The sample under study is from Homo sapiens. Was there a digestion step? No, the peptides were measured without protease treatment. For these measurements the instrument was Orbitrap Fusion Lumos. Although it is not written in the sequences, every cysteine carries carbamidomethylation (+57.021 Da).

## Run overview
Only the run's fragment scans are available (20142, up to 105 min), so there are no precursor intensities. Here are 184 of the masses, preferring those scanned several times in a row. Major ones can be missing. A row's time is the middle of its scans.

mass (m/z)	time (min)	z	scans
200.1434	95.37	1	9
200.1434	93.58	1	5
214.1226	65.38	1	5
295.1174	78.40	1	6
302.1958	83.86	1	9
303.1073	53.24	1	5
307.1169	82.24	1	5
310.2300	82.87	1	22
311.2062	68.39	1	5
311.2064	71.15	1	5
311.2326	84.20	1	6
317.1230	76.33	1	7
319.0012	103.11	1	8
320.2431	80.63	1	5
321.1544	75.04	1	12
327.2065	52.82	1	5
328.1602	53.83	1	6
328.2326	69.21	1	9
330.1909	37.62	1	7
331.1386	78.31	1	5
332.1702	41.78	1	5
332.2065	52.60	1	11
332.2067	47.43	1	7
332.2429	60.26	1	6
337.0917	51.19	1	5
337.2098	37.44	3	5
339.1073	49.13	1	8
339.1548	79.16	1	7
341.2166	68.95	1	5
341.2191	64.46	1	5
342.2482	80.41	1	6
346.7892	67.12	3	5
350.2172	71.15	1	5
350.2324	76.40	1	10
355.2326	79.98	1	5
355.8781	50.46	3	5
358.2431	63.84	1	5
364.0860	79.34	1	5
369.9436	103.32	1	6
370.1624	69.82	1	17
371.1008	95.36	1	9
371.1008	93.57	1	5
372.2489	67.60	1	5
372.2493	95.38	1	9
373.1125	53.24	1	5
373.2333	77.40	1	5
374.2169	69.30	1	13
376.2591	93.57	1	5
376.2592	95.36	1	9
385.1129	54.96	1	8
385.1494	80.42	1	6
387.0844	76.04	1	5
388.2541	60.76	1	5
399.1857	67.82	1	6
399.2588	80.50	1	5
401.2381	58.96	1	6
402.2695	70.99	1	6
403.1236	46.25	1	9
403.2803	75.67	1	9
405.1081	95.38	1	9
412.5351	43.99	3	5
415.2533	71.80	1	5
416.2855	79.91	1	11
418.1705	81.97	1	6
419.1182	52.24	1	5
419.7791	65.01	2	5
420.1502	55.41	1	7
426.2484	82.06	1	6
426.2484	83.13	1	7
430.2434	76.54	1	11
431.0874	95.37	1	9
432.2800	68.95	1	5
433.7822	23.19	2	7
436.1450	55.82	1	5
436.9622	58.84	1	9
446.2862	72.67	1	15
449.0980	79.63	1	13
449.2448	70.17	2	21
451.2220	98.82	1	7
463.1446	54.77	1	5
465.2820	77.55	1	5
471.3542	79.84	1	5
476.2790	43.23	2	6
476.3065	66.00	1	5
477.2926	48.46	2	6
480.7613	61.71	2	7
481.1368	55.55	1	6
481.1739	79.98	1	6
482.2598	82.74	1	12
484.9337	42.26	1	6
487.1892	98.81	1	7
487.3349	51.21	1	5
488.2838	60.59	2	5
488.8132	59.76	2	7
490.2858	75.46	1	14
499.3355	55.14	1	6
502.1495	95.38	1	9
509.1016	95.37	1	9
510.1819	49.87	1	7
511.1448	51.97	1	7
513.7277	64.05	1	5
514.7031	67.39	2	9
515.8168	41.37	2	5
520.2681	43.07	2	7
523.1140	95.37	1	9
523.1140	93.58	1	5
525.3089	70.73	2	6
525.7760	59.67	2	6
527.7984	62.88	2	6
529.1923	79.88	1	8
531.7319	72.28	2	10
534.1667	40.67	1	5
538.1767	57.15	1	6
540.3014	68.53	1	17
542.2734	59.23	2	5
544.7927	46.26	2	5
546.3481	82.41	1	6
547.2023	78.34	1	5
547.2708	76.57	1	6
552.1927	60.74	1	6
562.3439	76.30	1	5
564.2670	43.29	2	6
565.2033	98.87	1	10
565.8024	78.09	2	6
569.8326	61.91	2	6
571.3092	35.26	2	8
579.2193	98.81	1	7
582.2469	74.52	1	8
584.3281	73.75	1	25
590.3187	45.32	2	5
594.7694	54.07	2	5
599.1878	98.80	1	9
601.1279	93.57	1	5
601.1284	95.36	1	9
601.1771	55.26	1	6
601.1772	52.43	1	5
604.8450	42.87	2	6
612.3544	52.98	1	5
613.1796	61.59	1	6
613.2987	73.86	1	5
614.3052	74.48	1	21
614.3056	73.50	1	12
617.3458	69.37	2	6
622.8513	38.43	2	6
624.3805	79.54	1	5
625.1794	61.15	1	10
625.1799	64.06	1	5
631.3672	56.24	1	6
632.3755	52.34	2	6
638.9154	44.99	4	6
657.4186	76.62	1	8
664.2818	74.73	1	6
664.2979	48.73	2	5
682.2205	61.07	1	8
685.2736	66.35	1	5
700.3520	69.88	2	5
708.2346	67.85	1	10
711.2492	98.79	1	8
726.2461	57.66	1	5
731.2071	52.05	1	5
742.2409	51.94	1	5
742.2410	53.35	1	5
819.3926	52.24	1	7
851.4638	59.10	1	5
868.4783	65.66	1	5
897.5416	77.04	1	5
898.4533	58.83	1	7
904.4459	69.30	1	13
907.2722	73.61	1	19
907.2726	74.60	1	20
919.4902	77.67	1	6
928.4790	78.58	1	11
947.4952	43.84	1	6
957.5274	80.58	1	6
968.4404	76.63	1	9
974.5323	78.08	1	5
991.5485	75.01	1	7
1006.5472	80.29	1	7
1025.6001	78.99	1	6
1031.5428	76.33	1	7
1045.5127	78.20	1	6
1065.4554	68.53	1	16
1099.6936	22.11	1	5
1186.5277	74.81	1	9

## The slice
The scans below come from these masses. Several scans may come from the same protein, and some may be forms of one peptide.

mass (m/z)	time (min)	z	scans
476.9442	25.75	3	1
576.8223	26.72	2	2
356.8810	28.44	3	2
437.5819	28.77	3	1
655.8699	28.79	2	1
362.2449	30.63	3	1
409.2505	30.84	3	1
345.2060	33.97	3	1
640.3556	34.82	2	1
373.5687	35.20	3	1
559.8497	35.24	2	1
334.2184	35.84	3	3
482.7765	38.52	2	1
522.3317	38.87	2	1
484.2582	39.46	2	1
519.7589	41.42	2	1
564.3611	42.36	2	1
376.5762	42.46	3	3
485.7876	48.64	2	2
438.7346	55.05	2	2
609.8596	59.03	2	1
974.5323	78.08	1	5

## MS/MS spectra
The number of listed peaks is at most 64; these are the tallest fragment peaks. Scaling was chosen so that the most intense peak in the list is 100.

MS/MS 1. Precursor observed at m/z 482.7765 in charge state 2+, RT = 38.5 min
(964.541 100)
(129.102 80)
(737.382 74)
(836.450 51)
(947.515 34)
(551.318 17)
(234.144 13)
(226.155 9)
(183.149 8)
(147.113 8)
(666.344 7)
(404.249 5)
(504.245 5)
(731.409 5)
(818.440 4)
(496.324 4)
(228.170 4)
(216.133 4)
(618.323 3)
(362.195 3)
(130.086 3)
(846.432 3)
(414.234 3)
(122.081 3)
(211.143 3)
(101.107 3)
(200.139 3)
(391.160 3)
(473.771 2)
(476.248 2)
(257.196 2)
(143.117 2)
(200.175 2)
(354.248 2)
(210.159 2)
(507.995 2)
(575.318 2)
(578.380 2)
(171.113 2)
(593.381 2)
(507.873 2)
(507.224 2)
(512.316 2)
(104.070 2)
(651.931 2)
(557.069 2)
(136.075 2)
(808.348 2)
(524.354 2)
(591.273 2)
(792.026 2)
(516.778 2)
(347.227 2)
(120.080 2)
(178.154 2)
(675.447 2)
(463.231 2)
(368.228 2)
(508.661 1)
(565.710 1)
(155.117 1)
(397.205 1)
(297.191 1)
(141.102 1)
Possible peptides:
  KVADFGLSK (99%)
From: Serine/threonine-protein kinase PDIK1L (PDIK1L, Q8N165) (or a close relative)
Peak assignments: a1 = 101.11, imm(F) = 120.08, y1-H2O = 129.10, y1-NH3 = 130.09, int VA-CO = 143.12, y1 = 147.11, int VA = 171.11, a2 = 200.18, b2-H2O = 210.16, b2-NH3 = 211.14, y2-H2O = 216.13, b2 = 228.17, y2 = 234.14, y3 = 347.23, int ADFG = 391.16, b4-NH3 = 397.21, y4 = 404.25, b4 = 414.23, precursor-H2O 2+ = 473.77, y5 = 551.32, b6 = 618.32, y6 = 666.34, b7 = 731.41, y7 = 737.38, b8 = 818.44, y8 = 836.45, precursor = 964.54

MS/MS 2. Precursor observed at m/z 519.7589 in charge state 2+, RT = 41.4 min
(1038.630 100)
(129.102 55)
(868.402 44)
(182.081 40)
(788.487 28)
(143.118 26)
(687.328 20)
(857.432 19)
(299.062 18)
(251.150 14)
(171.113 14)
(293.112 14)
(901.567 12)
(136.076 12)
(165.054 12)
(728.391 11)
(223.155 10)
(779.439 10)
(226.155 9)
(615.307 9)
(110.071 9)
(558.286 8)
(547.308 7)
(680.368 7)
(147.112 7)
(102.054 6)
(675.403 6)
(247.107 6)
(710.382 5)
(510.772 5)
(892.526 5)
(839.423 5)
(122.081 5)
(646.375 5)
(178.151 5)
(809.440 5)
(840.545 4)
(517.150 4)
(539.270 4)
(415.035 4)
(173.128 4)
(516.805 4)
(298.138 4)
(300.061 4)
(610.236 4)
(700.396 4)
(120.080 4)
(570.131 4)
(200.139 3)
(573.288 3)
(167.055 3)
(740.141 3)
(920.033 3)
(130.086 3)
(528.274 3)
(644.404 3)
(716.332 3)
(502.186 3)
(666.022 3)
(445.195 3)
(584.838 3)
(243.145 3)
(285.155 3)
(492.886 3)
Possible peptides:
  AVNKDSLEY (99%)
From: CCAAT/enhancer-binding protein epsilon (CEBPE, Q15744)
Peak assignments: imm(E) = 102.05, imm(Y) = 136.08, a2 = 143.12, b2 = 171.11, y1 = 182.08, b3 = 285.16, y2-H2O = 293.11, int DSLE = 445.20, b5 = 528.27, b6 = 615.31, a7 = 700.40, b7-H2O = 710.38, b7 = 728.39, b8-H2O = 839.42, b8 = 857.43, y7 = 868.40

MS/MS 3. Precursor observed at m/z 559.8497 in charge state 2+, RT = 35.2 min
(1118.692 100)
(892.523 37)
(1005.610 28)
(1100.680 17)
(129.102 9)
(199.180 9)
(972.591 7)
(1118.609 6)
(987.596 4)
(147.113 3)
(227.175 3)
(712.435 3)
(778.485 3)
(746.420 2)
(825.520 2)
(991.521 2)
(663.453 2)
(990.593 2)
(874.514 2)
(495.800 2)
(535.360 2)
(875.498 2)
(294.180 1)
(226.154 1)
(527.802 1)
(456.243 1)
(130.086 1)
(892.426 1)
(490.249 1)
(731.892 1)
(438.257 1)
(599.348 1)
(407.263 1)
Possible peptides:
  ILNDKKLFK (99%)
From: Probable ATP-dependent RNA helicase DDX59 (DDX59, Q5T1V6)
Peak assignments: y1-H2O = 129.10, y1-NH3 = 130.09, y1 = 147.11, a2 = 199.18, b2 = 227.18, y2 = 294.18, y3 = 407.26, y7-NH3 2+ = 438.26, b4 = 456.24, y4 = 535.36, y5 = 663.45, b6 = 712.44, y6 = 778.49, b7 = 825.52, y7-H2O = 874.51, y7-NH3 = 875.50, y7 = 892.52, b8 = 972.59, y8-H2O = 987.60, y8 = 1005.61, precursor = 1118.69

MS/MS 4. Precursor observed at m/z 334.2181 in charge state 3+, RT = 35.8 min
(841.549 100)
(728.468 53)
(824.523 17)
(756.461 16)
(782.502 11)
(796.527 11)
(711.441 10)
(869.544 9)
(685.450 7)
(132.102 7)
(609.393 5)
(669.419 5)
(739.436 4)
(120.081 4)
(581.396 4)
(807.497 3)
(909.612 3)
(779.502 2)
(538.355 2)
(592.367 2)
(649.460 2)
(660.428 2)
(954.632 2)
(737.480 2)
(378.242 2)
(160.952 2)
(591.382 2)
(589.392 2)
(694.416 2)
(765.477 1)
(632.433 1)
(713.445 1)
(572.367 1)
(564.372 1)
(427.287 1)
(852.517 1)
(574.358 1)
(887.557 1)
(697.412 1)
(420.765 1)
Possible peptides:
  RPRKAFLL (99%)
From: Protein disulfide-isomerase A4 (PDIA4, P13667)
Peak assignments: imm(F) = 120.08, y1 = 132.10, b4 = 538.36, y5-NH3 = 574.36, a5 = 581.40, y5 = 591.38, b5-NH3 = 592.37, b5 = 609.39, a6 = 728.47, b6-NH3 = 739.44, b6 = 756.46, a7 = 841.55, b7-NH3 = 852.52, b7 = 869.54

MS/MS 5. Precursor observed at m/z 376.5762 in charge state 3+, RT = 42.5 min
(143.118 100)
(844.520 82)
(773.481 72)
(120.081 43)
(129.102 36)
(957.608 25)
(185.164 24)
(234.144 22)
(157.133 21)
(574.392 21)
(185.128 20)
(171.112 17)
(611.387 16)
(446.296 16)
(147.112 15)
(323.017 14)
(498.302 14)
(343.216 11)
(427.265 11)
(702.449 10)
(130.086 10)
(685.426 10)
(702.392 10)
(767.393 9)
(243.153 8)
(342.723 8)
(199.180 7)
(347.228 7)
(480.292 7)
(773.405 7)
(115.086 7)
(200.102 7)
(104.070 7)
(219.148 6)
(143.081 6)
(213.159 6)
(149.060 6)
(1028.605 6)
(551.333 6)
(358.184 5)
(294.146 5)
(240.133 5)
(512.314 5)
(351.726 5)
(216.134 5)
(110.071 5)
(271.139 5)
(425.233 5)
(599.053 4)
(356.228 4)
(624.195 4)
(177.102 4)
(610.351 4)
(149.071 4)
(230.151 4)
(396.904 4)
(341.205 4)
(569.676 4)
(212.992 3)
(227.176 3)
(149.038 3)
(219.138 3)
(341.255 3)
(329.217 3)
Possible peptides:
  GLLAAQKVISK (99%)
From: NAD-dependent malic enzyme, mitochondrial (ME2, P23368)
Peak assignments: int AA-CO = 115.09, y1-H2O = 129.10, y1-NH3 = 130.09, int AA = 143.08, a2 = 143.12, y1 = 147.11, int LA-CO = 157.13, b2 = 171.11, int LA = 185.13, int VI-CO = 185.16, int LL-CO = 199.18, int AQ = 200.10, int VI = 213.16, y2-H2O = 216.13, int LL = 227.18, y2 = 234.14, int AAQ = 271.14, y3-H2O = 329.22, int KVI = 341.26, y6-H2O 2+ = 342.72, y6-NH3 2+ = 343.22, y3 = 347.23, y6 2+ = 351.73, int QKV = 356.23, int AQKV = 427.27, y4 = 446.30, y5 = 574.39, y6-NH3 = 685.43, y6 = 702.45, y7 = 773.48, y8 = 844.52, y9 = 957.61

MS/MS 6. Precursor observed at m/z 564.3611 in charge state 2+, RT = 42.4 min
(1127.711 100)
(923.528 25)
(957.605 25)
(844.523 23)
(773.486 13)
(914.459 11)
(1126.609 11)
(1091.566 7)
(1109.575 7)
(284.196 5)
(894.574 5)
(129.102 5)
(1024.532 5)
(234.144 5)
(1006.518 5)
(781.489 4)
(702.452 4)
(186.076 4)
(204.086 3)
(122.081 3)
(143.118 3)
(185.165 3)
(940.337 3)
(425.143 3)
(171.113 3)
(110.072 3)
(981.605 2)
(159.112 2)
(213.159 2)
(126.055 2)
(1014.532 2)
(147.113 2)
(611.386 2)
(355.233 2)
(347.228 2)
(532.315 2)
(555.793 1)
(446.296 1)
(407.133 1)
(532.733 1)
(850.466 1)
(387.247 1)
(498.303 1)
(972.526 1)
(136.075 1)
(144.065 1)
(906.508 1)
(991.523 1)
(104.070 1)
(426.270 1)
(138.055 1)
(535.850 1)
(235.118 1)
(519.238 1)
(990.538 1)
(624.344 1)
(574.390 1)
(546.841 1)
The same neutral mass as scan 5, in a different charge state and at about the same time. Shared peaks include scan 5's y2, y3, y4, y5, y6, y7, y8 and y9.
Possible peptides:
  GLLAAQKVISK (99%)
From: NAD-dependent malic enzyme, mitochondrial (ME2, P23368)
Peak assignments: y1-H2O = 129.10, a2 = 143.12, y1 = 147.11, b2 = 171.11, y2 = 234.14, b3 = 284.20, y3 = 347.23, b4 = 355.23, y7 2+ = 387.25, b5 = 426.27, y4 = 446.30, y10 2+ = 535.85, y5 = 574.39, y6 = 702.45, y7 = 773.49, b8 = 781.49, y8 = 844.52, b9 = 894.57, y9 = 957.61, b10 = 981.61, precursor = 1127.71

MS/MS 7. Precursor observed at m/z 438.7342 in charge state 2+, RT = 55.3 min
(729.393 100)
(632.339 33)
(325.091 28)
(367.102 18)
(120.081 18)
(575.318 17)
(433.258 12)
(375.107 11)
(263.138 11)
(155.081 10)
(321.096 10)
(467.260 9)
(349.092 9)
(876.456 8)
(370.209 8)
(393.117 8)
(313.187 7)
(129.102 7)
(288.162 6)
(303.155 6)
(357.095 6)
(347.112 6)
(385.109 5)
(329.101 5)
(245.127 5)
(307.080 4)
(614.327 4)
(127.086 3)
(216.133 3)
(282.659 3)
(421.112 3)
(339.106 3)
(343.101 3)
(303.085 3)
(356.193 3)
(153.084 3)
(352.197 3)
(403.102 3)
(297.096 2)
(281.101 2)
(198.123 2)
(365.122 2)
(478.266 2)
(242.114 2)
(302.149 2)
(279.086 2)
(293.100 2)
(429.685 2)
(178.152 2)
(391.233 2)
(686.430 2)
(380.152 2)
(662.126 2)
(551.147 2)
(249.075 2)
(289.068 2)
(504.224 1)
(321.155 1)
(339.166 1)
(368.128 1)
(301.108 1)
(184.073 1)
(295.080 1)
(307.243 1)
Possible peptides:
  FPGPSKPF (99%)
From: T-cell-specific surface glycoprotein CD28 (CD28, P10747)
Peak assignments: imm(F) = 120.08, int PG-CO = 127.09, int PG = 155.08, int SK-H2O = 198.12, int SK = 216.13, int GPS = 242.11, b2 = 245.13, y2 = 263.14, y5 2+ = 288.16, b3 = 302.15, int PSK = 313.19, int PGPS = 339.17, b7 2+ = 356.19, int GPSK = 370.21, y3 = 391.23, int PGPSK = 467.26, y4 = 478.27, y5 = 575.32, b6 = 614.33, y6 = 632.34, y7 = 729.39, precursor = 876.46

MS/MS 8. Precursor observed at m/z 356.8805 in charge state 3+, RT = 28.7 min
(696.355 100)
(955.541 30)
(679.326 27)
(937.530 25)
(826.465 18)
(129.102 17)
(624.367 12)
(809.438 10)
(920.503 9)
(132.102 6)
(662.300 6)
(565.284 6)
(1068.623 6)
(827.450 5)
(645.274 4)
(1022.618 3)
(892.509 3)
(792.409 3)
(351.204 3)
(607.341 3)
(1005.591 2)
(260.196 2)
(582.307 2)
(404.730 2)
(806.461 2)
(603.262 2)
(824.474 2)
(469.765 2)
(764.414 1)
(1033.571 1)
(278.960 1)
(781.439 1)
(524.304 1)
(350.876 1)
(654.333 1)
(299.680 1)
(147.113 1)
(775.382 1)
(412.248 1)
Possible peptides:
  NPRRGDIKL (99%)
From: Protein angel homolog 2 (ANGEL2, Q5VTE6)
Peak assignments: y1 = 132.10, y2 = 260.20, precursor-H2O 3+ = 350.88, precursor-NH3 3+ = 351.20, b4 = 524.30, int PRRGD = 582.31, b6-NH3 = 679.33, b6 = 696.36, a7 = 781.44, b7-NH3 = 792.41, b7 = 809.44, b8-NH3 = 920.50, b8 = 937.53, precursor = 1068.62

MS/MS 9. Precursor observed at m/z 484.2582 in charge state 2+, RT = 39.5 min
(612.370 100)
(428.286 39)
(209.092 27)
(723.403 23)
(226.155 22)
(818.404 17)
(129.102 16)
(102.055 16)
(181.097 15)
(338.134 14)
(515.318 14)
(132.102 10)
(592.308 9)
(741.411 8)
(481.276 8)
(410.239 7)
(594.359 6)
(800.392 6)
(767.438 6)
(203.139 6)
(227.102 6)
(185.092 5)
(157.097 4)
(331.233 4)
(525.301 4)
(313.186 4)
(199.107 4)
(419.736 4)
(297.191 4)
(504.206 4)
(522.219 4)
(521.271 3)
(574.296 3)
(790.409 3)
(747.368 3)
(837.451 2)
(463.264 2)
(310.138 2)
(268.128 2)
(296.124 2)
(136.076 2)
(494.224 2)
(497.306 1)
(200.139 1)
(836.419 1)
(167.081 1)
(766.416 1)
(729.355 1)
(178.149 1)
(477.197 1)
Possible peptides:
  EPEPSPKAL (99%)
From: Protein ABHD8 (ABHD8, Q96I13)
Peak assignments: a1 = 102.06, y1 = 132.10, int PS-CO = 157.10, int PS-H2O = 167.08, int PS = 185.09, a2 = 199.11, int KA = 200.14, y2 = 203.14, b2-H2O = 209.09, int PK = 226.16, b2 = 227.10, int PKA = 297.19, int SPK = 313.19, y3 = 331.23, b3-H2O = 338.13, int PSPK = 410.24, y8 2+ = 419.74, y4 = 428.29, int PSPKA = 481.28, y5-H2O = 497.31, y5 = 515.32, b5-H2O = 522.22, y6-H2O = 594.36, y6 = 612.37, y7-H2O = 723.40, y7 = 741.41, b7-H2O = 747.37, b8-H2O = 818.40, b8 = 836.42

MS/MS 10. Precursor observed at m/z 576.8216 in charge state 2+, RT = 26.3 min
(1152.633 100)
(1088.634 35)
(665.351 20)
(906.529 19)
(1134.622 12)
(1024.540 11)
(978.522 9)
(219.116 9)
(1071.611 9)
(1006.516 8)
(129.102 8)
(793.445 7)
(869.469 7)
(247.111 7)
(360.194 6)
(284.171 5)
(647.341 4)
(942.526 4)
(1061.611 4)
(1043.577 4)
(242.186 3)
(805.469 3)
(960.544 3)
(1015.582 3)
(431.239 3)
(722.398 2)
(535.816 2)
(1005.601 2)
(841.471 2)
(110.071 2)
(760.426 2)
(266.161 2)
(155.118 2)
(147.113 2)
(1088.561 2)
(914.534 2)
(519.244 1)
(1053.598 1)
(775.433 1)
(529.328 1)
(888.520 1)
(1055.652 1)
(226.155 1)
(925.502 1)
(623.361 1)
Possible peptides:
  M(+15.99)VLKPHFHK (99%)
From: Large ribosomal subunit protein eL13 (RPL13, P26373)
Peak assignments: imm(H) = 110.07, y1-H2O = 129.10, y1 = 147.11, a2 = 219.12, b2 = 247.11, y2-H2O = 266.16, y2 = 284.17, b3 = 360.19, y3 = 431.24, int PHFH = 519.24, y5 = 665.35, b6 = 722.40, y6 = 793.45, b7-CH4SO = 805.47, a7 = 841.47, b7 = 869.47, y7 = 906.53, b8-CH4SO = 942.53, y8 = 1005.60, precursor = 1152.63

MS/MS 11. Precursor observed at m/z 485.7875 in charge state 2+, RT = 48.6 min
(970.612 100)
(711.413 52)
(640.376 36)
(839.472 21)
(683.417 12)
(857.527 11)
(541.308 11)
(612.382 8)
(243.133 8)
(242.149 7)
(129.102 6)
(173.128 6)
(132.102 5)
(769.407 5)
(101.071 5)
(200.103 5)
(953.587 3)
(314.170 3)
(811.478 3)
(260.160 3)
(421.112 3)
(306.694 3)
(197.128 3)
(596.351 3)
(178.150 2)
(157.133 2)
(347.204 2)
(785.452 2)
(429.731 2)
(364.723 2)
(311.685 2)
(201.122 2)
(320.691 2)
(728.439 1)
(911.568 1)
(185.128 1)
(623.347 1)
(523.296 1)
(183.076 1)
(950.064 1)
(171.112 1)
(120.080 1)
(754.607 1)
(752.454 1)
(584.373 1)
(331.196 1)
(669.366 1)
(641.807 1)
Possible peptides:
  ALEARVAQL (90%)
  ALERAVAQL (5%)
From: Protein Atg16l2 (ATG16L2, Q8NAA4)
Peak assignments, taking the likeliest candidate: imm(Q) = 101.07, y1 = 132.10, a2 = 157.13, int VA = 171.11, b2 = 185.13, int AQ = 200.10, y2-H2O = 242.15, y2-NH3 = 243.13, y2 = 260.16, b6-H2O 2+ = 311.69, b3 = 314.17, b6 2+ = 320.69, y3 = 331.20, b7-H2O 2+ = 347.20, b5-H2O = 523.30, b5 = 541.31, a6 = 612.38, b6-NH3 = 623.35, b6 = 640.38, a7 = 683.42, b7 = 711.41, a8 = 811.48, b8 = 839.47

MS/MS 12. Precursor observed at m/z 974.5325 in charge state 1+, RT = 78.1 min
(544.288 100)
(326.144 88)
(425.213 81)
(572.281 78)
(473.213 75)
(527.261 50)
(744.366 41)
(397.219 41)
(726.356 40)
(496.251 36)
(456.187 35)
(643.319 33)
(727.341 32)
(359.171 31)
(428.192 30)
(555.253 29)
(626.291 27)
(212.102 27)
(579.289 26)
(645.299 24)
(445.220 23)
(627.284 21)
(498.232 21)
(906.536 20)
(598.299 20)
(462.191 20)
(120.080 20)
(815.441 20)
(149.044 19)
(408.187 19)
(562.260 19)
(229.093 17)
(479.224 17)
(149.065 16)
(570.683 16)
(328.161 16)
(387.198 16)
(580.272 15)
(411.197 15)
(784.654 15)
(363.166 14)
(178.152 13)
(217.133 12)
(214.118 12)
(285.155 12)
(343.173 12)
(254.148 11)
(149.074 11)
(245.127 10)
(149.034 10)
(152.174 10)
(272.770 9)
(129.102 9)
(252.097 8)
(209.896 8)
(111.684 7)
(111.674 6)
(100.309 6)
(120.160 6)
Possible peptides:
  FPNNVATVL (99%)
From: MFS-type transporter SLC18B1 (SLC18B1, Q6NT16)
Peak assignments: imm(F) = 120.08, a2 = 217.13, b2 = 245.13, int NVA = 285.16, int PNN = 326.14, int NNV = 328.16, b3 = 359.17, int PNNV = 425.21, a4 = 445.22, b4-NH3 = 456.19, b4 = 473.21, int PNNVA = 496.25, a5 = 544.29, b5-NH3 = 555.25, b5 = 572.28, b6-NH3 = 626.29, b6 = 643.32, b7-H2O = 726.36, b7-NH3 = 727.34, b7 = 744.37

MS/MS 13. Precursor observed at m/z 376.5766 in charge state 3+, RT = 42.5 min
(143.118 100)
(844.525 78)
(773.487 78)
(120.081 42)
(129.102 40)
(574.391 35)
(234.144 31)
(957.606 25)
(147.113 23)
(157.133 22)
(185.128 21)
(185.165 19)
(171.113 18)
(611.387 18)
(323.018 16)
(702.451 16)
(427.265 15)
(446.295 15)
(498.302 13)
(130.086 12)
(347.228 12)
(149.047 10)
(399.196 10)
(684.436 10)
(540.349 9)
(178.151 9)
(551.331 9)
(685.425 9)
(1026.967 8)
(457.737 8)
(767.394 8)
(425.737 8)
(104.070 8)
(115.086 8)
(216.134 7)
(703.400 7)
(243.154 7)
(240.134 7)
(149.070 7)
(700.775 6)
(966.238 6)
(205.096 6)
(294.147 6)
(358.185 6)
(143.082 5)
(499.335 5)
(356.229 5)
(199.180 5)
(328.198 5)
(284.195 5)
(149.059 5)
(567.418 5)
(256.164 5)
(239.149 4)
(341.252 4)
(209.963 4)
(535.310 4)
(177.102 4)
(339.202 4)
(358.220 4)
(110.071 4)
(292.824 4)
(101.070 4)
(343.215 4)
Same neutral mass as scan 6, in a different charge state and at about the same time. The peaks in common include that scan's y2, y3, y4, y5, y6, y7, y8 and y9.
Possible peptides:
  GLLAAQKVISK (99%)
From: NAD-dependent malic enzyme, mitochondrial (ME2, P23368)
Peak assignments: imm(Q) = 101.07, int AA-CO = 115.09, y1-H2O = 129.10, y1-NH3 = 130.09, int AA = 143.08, a2 = 143.12, y1 = 147.11, int LA-CO = 157.13, b2 = 171.11, int LA = 185.13, y2-H2O = 216.13, y2 = 234.14, int LAA = 256.16, b3 = 284.20, int AQK = 328.20, int KVI = 341.25, y6-NH3 2+ = 343.22, y3 = 347.23, int QKV = 356.23, int AQKV = 427.27, y4 = 446.30, y5 = 574.39, y6-H2O = 684.44, y6-NH3 = 685.43, y6 = 702.45, y7 = 773.49, y8 = 844.53, y9 = 957.61

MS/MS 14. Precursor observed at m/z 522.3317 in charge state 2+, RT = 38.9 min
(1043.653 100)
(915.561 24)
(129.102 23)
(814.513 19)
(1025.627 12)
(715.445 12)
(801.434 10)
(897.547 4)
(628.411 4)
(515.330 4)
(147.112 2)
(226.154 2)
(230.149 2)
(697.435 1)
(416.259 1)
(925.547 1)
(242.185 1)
Possible peptides:
  KTVSLVLQR (99%)
From: Acyl-CoA-binding domain-containing protein 6 (ACBD6, Q9BR61)
Peak assignments: b2 = 230.15, y3 = 416.26, y4 = 515.33, y6-H2O = 697.44, y6 = 715.45, y7 = 814.51, y8-H2O = 897.55, y8 = 915.56, precursor = 1043.65

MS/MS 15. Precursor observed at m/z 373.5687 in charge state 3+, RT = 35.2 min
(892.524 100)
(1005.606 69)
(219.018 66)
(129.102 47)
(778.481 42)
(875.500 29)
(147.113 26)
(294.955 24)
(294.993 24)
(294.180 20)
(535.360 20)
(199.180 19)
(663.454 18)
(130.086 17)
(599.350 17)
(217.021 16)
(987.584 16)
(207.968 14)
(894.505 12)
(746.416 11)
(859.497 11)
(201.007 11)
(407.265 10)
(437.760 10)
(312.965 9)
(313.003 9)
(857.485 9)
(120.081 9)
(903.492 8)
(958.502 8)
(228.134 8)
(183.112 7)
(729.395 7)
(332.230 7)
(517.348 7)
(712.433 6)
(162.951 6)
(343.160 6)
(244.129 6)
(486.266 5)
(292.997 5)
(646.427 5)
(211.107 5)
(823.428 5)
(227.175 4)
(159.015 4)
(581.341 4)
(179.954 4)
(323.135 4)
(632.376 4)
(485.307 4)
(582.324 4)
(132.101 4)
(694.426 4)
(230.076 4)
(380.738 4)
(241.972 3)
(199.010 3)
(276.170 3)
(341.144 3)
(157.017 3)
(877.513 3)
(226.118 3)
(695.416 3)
The same neutral mass as scan 3, at another charge and at about the same time. Shared peaks include scan 3's y1, y2, y3, y4, y5, y6, y7 and y8.
Possible peptides:
  ILNDKKLFK (99%)
From: Probable ATP-dependent RNA helicase DDX59 (DDX59, Q5T1V6)
Peak assignments: imm(F) = 120.08, y1-H2O = 129.10, y1-NH3 = 130.09, y1 = 147.11, a2 = 199.18, b2 = 227.18, int LN = 228.13, int ND = 230.08, int DK = 244.13, y2-H2O = 276.17, y2 = 294.18, y5 2+ = 332.23, int LND = 343.16, y6-H2O 2+ = 380.74, y3 = 407.27, y7-H2O 2+ = 437.76, int DKKL = 485.31, int NDKK = 486.27, y4-H2O = 517.35, y4 = 535.36, y5-NH3 = 646.43, y5 = 663.45, b6-H2O = 694.43, b6 = 712.43, y6 = 778.48, y7-NH3 = 875.50, y7 = 892.52, y8 = 1005.61

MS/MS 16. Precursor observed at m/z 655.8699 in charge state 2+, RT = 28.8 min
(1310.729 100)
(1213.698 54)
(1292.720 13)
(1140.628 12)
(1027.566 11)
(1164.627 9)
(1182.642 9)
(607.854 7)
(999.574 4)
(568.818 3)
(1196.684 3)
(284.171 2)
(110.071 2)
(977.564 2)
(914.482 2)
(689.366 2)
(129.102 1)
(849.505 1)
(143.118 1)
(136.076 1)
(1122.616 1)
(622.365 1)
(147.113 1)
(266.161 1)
Possible peptides:
  AVYQARPQLHK (99%)
From: E3 ubiquitin/ISG15 ligase TRIM25 (TRIM25, Q14258)
Peak assignments: imm(H) = 110.07, y1-H2O = 129.10, imm(Y) = 136.08, a2 = 143.12, y1 = 147.11, y2-H2O = 266.16, y2 = 284.17, y5 = 622.37, b6 = 689.37, y7 = 849.51, b8 = 914.48, y8 = 977.56, a9 = 999.57, b9 = 1027.57, y9 = 1140.63, b10 = 1164.63, precursor = 1310.73

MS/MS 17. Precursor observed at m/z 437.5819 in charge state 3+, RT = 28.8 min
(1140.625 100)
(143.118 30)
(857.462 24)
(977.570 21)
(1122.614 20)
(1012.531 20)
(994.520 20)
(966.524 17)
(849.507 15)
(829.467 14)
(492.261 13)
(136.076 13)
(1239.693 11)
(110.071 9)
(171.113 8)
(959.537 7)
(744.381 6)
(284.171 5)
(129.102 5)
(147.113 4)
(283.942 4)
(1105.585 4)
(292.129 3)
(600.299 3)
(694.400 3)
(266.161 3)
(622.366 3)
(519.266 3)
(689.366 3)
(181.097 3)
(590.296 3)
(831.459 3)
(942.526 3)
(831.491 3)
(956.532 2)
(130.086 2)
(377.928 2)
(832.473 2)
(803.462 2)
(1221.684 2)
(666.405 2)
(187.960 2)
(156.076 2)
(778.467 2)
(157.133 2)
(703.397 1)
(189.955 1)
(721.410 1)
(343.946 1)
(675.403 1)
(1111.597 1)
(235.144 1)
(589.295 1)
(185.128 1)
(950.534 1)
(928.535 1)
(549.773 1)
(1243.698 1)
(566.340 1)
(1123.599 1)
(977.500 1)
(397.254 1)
Same neutral mass as scan 16, at another charge and at about the same time. Recurring here: that scan's b6, y1, y2, y5, y7, y8 and y9.
Possible peptides:
  AVYQARPQLHK (99%)
From: E3 ubiquitin/ISG15 ligase TRIM25 (TRIM25, Q14258)
Peak assignments: imm(H) = 110.07, y1-H2O = 129.10, y1-NH3 = 130.09, imm(Y) = 136.08, a2 = 143.12, y1 = 147.11, b2 = 171.11, y2-H2O = 266.16, y2 = 284.17, int YQ = 292.13, y3 = 397.25, int YQAR = 519.27, y5 = 622.37, b6 = 689.37, y6 = 778.47, y7-NH3 = 832.47, y7 = 849.51, y8 = 977.57, y9-NH3 = 1123.60, y9 = 1140.63, y10 = 1239.69

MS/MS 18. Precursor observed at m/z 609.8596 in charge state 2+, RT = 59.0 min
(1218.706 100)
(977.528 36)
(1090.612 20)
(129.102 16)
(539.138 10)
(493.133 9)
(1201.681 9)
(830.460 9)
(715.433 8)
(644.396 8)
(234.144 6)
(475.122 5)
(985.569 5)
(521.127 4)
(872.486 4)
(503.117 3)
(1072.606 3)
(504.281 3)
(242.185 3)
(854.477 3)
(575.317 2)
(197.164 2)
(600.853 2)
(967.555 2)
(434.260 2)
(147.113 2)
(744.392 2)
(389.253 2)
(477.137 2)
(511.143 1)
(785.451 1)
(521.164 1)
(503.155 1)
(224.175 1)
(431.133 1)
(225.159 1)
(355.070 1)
Possible peptides:
  KLFDAPLSISK (99%)
From: WASH complex subunit 1 (WASHC1, A8K0Z3) (or a close relative)
Peak assignments: y1-H2O = 129.10, y1 = 147.11, b2-H2O = 224.18, b2-NH3 = 225.16, y2 = 234.14, b2 = 242.19, b3 = 389.25, y4 = 434.26, b4 = 504.28, b5 = 575.32, precursor-H2O 2+ = 600.85, y6 = 644.40, y7 = 715.43, b7 = 785.45, y8 = 830.46, b8-H2O = 854.48, b8 = 872.49, b9-H2O = 967.56, y9 = 977.53, b9 = 985.57, b10 = 1072.61, y10 = 1090.61, precursor = 1218.71

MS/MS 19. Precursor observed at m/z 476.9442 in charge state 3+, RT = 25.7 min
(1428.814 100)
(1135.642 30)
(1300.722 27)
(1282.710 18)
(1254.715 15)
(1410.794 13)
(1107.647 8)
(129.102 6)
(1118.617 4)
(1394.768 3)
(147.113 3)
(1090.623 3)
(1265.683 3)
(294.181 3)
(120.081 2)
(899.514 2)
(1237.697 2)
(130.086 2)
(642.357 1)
Possible peptides:
  KSRGSNLRVHFK (90%)
From: Large ribosomal subunit protein uL22 (RPL17, P18621)
Peak assignments: imm(F) = 120.08, y1-H2O = 129.10, y1-NH3 = 130.09, y1 = 147.11, y2 = 294.18, b8 = 899.51, a10 = 1107.65, b10-NH3 = 1118.62, b10 = 1135.64, a11 = 1254.72, b11-NH3 = 1265.68, b11 = 1282.71, y11 = 1300.72, precursor = 1428.81

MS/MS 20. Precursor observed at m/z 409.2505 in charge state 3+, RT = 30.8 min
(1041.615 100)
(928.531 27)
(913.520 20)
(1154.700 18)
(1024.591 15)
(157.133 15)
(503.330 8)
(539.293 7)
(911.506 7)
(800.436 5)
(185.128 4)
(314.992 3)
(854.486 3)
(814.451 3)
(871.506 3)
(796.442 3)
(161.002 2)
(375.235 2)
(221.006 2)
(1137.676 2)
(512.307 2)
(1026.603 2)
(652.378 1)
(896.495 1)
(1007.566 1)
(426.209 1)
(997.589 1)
Possible peptides:
  ALLGPRDTRVK (99%)
From: Very long chain fatty acid elongase 5 (ELOVL5, Q9NYP7)
Peak assignments: a2 = 157.13, b2 = 185.13, int GPRD = 426.21, y4 = 503.33, y9-H2O 2+ = 512.31, y7-NH3 = 854.49, y7 = 871.51, y8-NH3 = 911.51, y8 = 928.53, y9-NH3 = 1024.59, y9 = 1041.62, y10-NH3 = 1137.68, y10 = 1154.70

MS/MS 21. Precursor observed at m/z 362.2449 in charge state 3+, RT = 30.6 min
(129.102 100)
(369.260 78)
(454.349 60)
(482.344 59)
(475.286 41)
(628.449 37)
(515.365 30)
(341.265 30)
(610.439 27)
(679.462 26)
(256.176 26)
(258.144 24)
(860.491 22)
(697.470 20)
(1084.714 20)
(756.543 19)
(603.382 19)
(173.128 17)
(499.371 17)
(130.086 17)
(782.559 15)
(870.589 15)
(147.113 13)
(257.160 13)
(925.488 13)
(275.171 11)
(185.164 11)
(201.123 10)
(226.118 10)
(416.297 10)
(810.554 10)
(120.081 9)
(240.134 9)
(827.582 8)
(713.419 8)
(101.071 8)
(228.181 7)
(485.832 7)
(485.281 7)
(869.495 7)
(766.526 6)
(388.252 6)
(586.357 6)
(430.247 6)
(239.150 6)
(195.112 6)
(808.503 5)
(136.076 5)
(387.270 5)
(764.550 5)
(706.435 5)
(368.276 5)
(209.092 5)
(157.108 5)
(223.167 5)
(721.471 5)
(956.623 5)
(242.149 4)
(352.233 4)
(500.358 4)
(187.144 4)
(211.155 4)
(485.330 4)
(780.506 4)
Possible peptides:
  RVLLKSLQK (99%)
From: Protein farnesyltransferase/geranylgeranyltransferase type-1 subunit alpha (FNTA, P49354)
Peak assignments: imm(Q) = 101.07, b2-NH3 2+ = 120.08, y1-H2O = 129.10, y1-NH3 = 130.09, y1 = 147.11, int SL-CO = 173.13, int SL = 201.12, a2 = 228.18, b2-NH3 = 239.15, int LQ = 242.15, b2 = 256.18, y2-H2O = 257.16, y2-NH3 = 258.14, y2 = 275.17, a3 = 341.27, b3-NH3 = 352.23, b3 = 369.26, y3 = 388.25, a4 = 454.35, y4 = 475.29, b4 = 482.34, y5-NH3 = 586.36, y5 = 603.38, b5 = 610.44, b6-H2O = 679.46, b6 = 697.47, a7 = 782.56, b7 = 810.55, precursor = 1084.71

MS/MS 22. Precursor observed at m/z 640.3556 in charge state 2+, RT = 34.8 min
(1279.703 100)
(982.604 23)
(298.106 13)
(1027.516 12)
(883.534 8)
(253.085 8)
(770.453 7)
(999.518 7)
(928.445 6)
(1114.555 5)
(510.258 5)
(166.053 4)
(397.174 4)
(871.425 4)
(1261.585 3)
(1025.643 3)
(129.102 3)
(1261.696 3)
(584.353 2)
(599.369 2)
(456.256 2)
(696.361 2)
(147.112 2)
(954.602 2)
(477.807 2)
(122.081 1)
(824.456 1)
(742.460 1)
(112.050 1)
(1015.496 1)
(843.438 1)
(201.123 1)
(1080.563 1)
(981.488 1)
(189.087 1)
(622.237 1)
Possible peptides: unidentified

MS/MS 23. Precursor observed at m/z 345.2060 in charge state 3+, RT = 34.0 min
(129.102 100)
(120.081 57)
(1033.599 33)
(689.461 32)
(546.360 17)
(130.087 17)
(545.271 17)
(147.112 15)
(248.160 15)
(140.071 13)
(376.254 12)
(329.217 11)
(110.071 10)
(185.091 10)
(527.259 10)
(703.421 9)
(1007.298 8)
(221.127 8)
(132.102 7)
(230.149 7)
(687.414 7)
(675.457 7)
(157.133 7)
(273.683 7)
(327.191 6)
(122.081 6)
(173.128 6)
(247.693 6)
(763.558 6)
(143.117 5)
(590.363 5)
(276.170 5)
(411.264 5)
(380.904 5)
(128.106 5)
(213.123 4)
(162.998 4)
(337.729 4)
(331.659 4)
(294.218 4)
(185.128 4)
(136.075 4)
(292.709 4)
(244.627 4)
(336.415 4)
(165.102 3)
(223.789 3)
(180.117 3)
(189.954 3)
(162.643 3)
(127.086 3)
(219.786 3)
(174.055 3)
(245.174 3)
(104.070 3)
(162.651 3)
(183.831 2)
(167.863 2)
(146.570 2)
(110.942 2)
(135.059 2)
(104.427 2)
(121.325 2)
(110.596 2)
Possible peptides:
  (-17.03)-QTFKGLKTK (99%)
From: Serine/threonine-protein phosphatase 4 regulatory subunit 3B (PPP4R3B, Q5MIZ7)
Peak assignments: imm(F) = 120.08, y1-H2O = 129.10, y1-NH3 = 130.09, y1 = 147.11, y3-NH3 2+ = 180.12, a2 = 185.09, y2-H2O = 230.15, b4 2+ = 244.63, y4 2+ = 245.17, y2 = 248.16, y5 2+ = 273.68, y6-NH3 2+ = 329.22, y6 2+ = 337.73, y3 = 376.25, y7 2+ = 411.26, b5-H2O = 527.26, b5 = 545.27, y5 = 546.36, precursor = 1033.60

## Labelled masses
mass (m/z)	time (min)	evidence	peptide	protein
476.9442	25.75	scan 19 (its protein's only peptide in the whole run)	KSRGSNLRVHFK	RPL17 (rests on one peptide)
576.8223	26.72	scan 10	M(+15.99)VLKPHFHK	RPL13
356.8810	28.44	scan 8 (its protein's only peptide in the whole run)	NPRRGDIKL	ANGEL2 (rests on one peptide)
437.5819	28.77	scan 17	AVYQARPQLHK	TRIM25
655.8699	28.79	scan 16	AVYQARPQLHK	TRIM25
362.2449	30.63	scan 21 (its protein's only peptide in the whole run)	RVLLKSLQK	FNTA (rests on one peptide)
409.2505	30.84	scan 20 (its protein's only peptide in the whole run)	ALLGPRDTRVK	ELOVL5 (rests on one peptide)
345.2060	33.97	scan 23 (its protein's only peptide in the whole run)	(-17.03)-QTFKGLKTK	PPP4R3B (rests on one peptide)
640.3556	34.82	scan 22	no label	-
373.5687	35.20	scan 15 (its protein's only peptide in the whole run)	ILNDKKLFK	DDX59 (rests on one peptide)
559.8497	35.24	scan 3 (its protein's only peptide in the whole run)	ILNDKKLFK	DDX59 (rests on one peptide)
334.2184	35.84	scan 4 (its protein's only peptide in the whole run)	RPRKAFLL	PDIA4 (rests on one peptide)
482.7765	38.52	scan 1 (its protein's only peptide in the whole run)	KVADFGLSK	PDIK1L (or a close relative) (rests on one peptide)
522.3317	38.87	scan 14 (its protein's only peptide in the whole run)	KTVSLVLQR	ACBD6 (rests on one peptide)
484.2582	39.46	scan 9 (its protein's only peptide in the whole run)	EPEPSPKAL	ABHD8 (rests on one peptide)
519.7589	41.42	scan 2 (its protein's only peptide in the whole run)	AVNKDSLEY	CEBPE (rests on one peptide)
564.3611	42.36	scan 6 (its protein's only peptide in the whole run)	GLLAAQKVISK	ME2 (rests on one peptide)
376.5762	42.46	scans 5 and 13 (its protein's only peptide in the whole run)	GLLAAQKVISK	ME2 (rests on one peptide)
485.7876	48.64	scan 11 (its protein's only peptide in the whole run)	ALEARVAQL	ATG16L2 (rests on one peptide)
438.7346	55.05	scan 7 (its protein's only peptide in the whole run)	FPGPSKPF	CD28 (rests on one peptide)
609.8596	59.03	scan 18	KLFDAPLSISK	WASHC1 (or a close relative)
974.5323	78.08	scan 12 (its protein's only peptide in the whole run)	FPNNVATVL	SLC18B1 (rests on one peptide)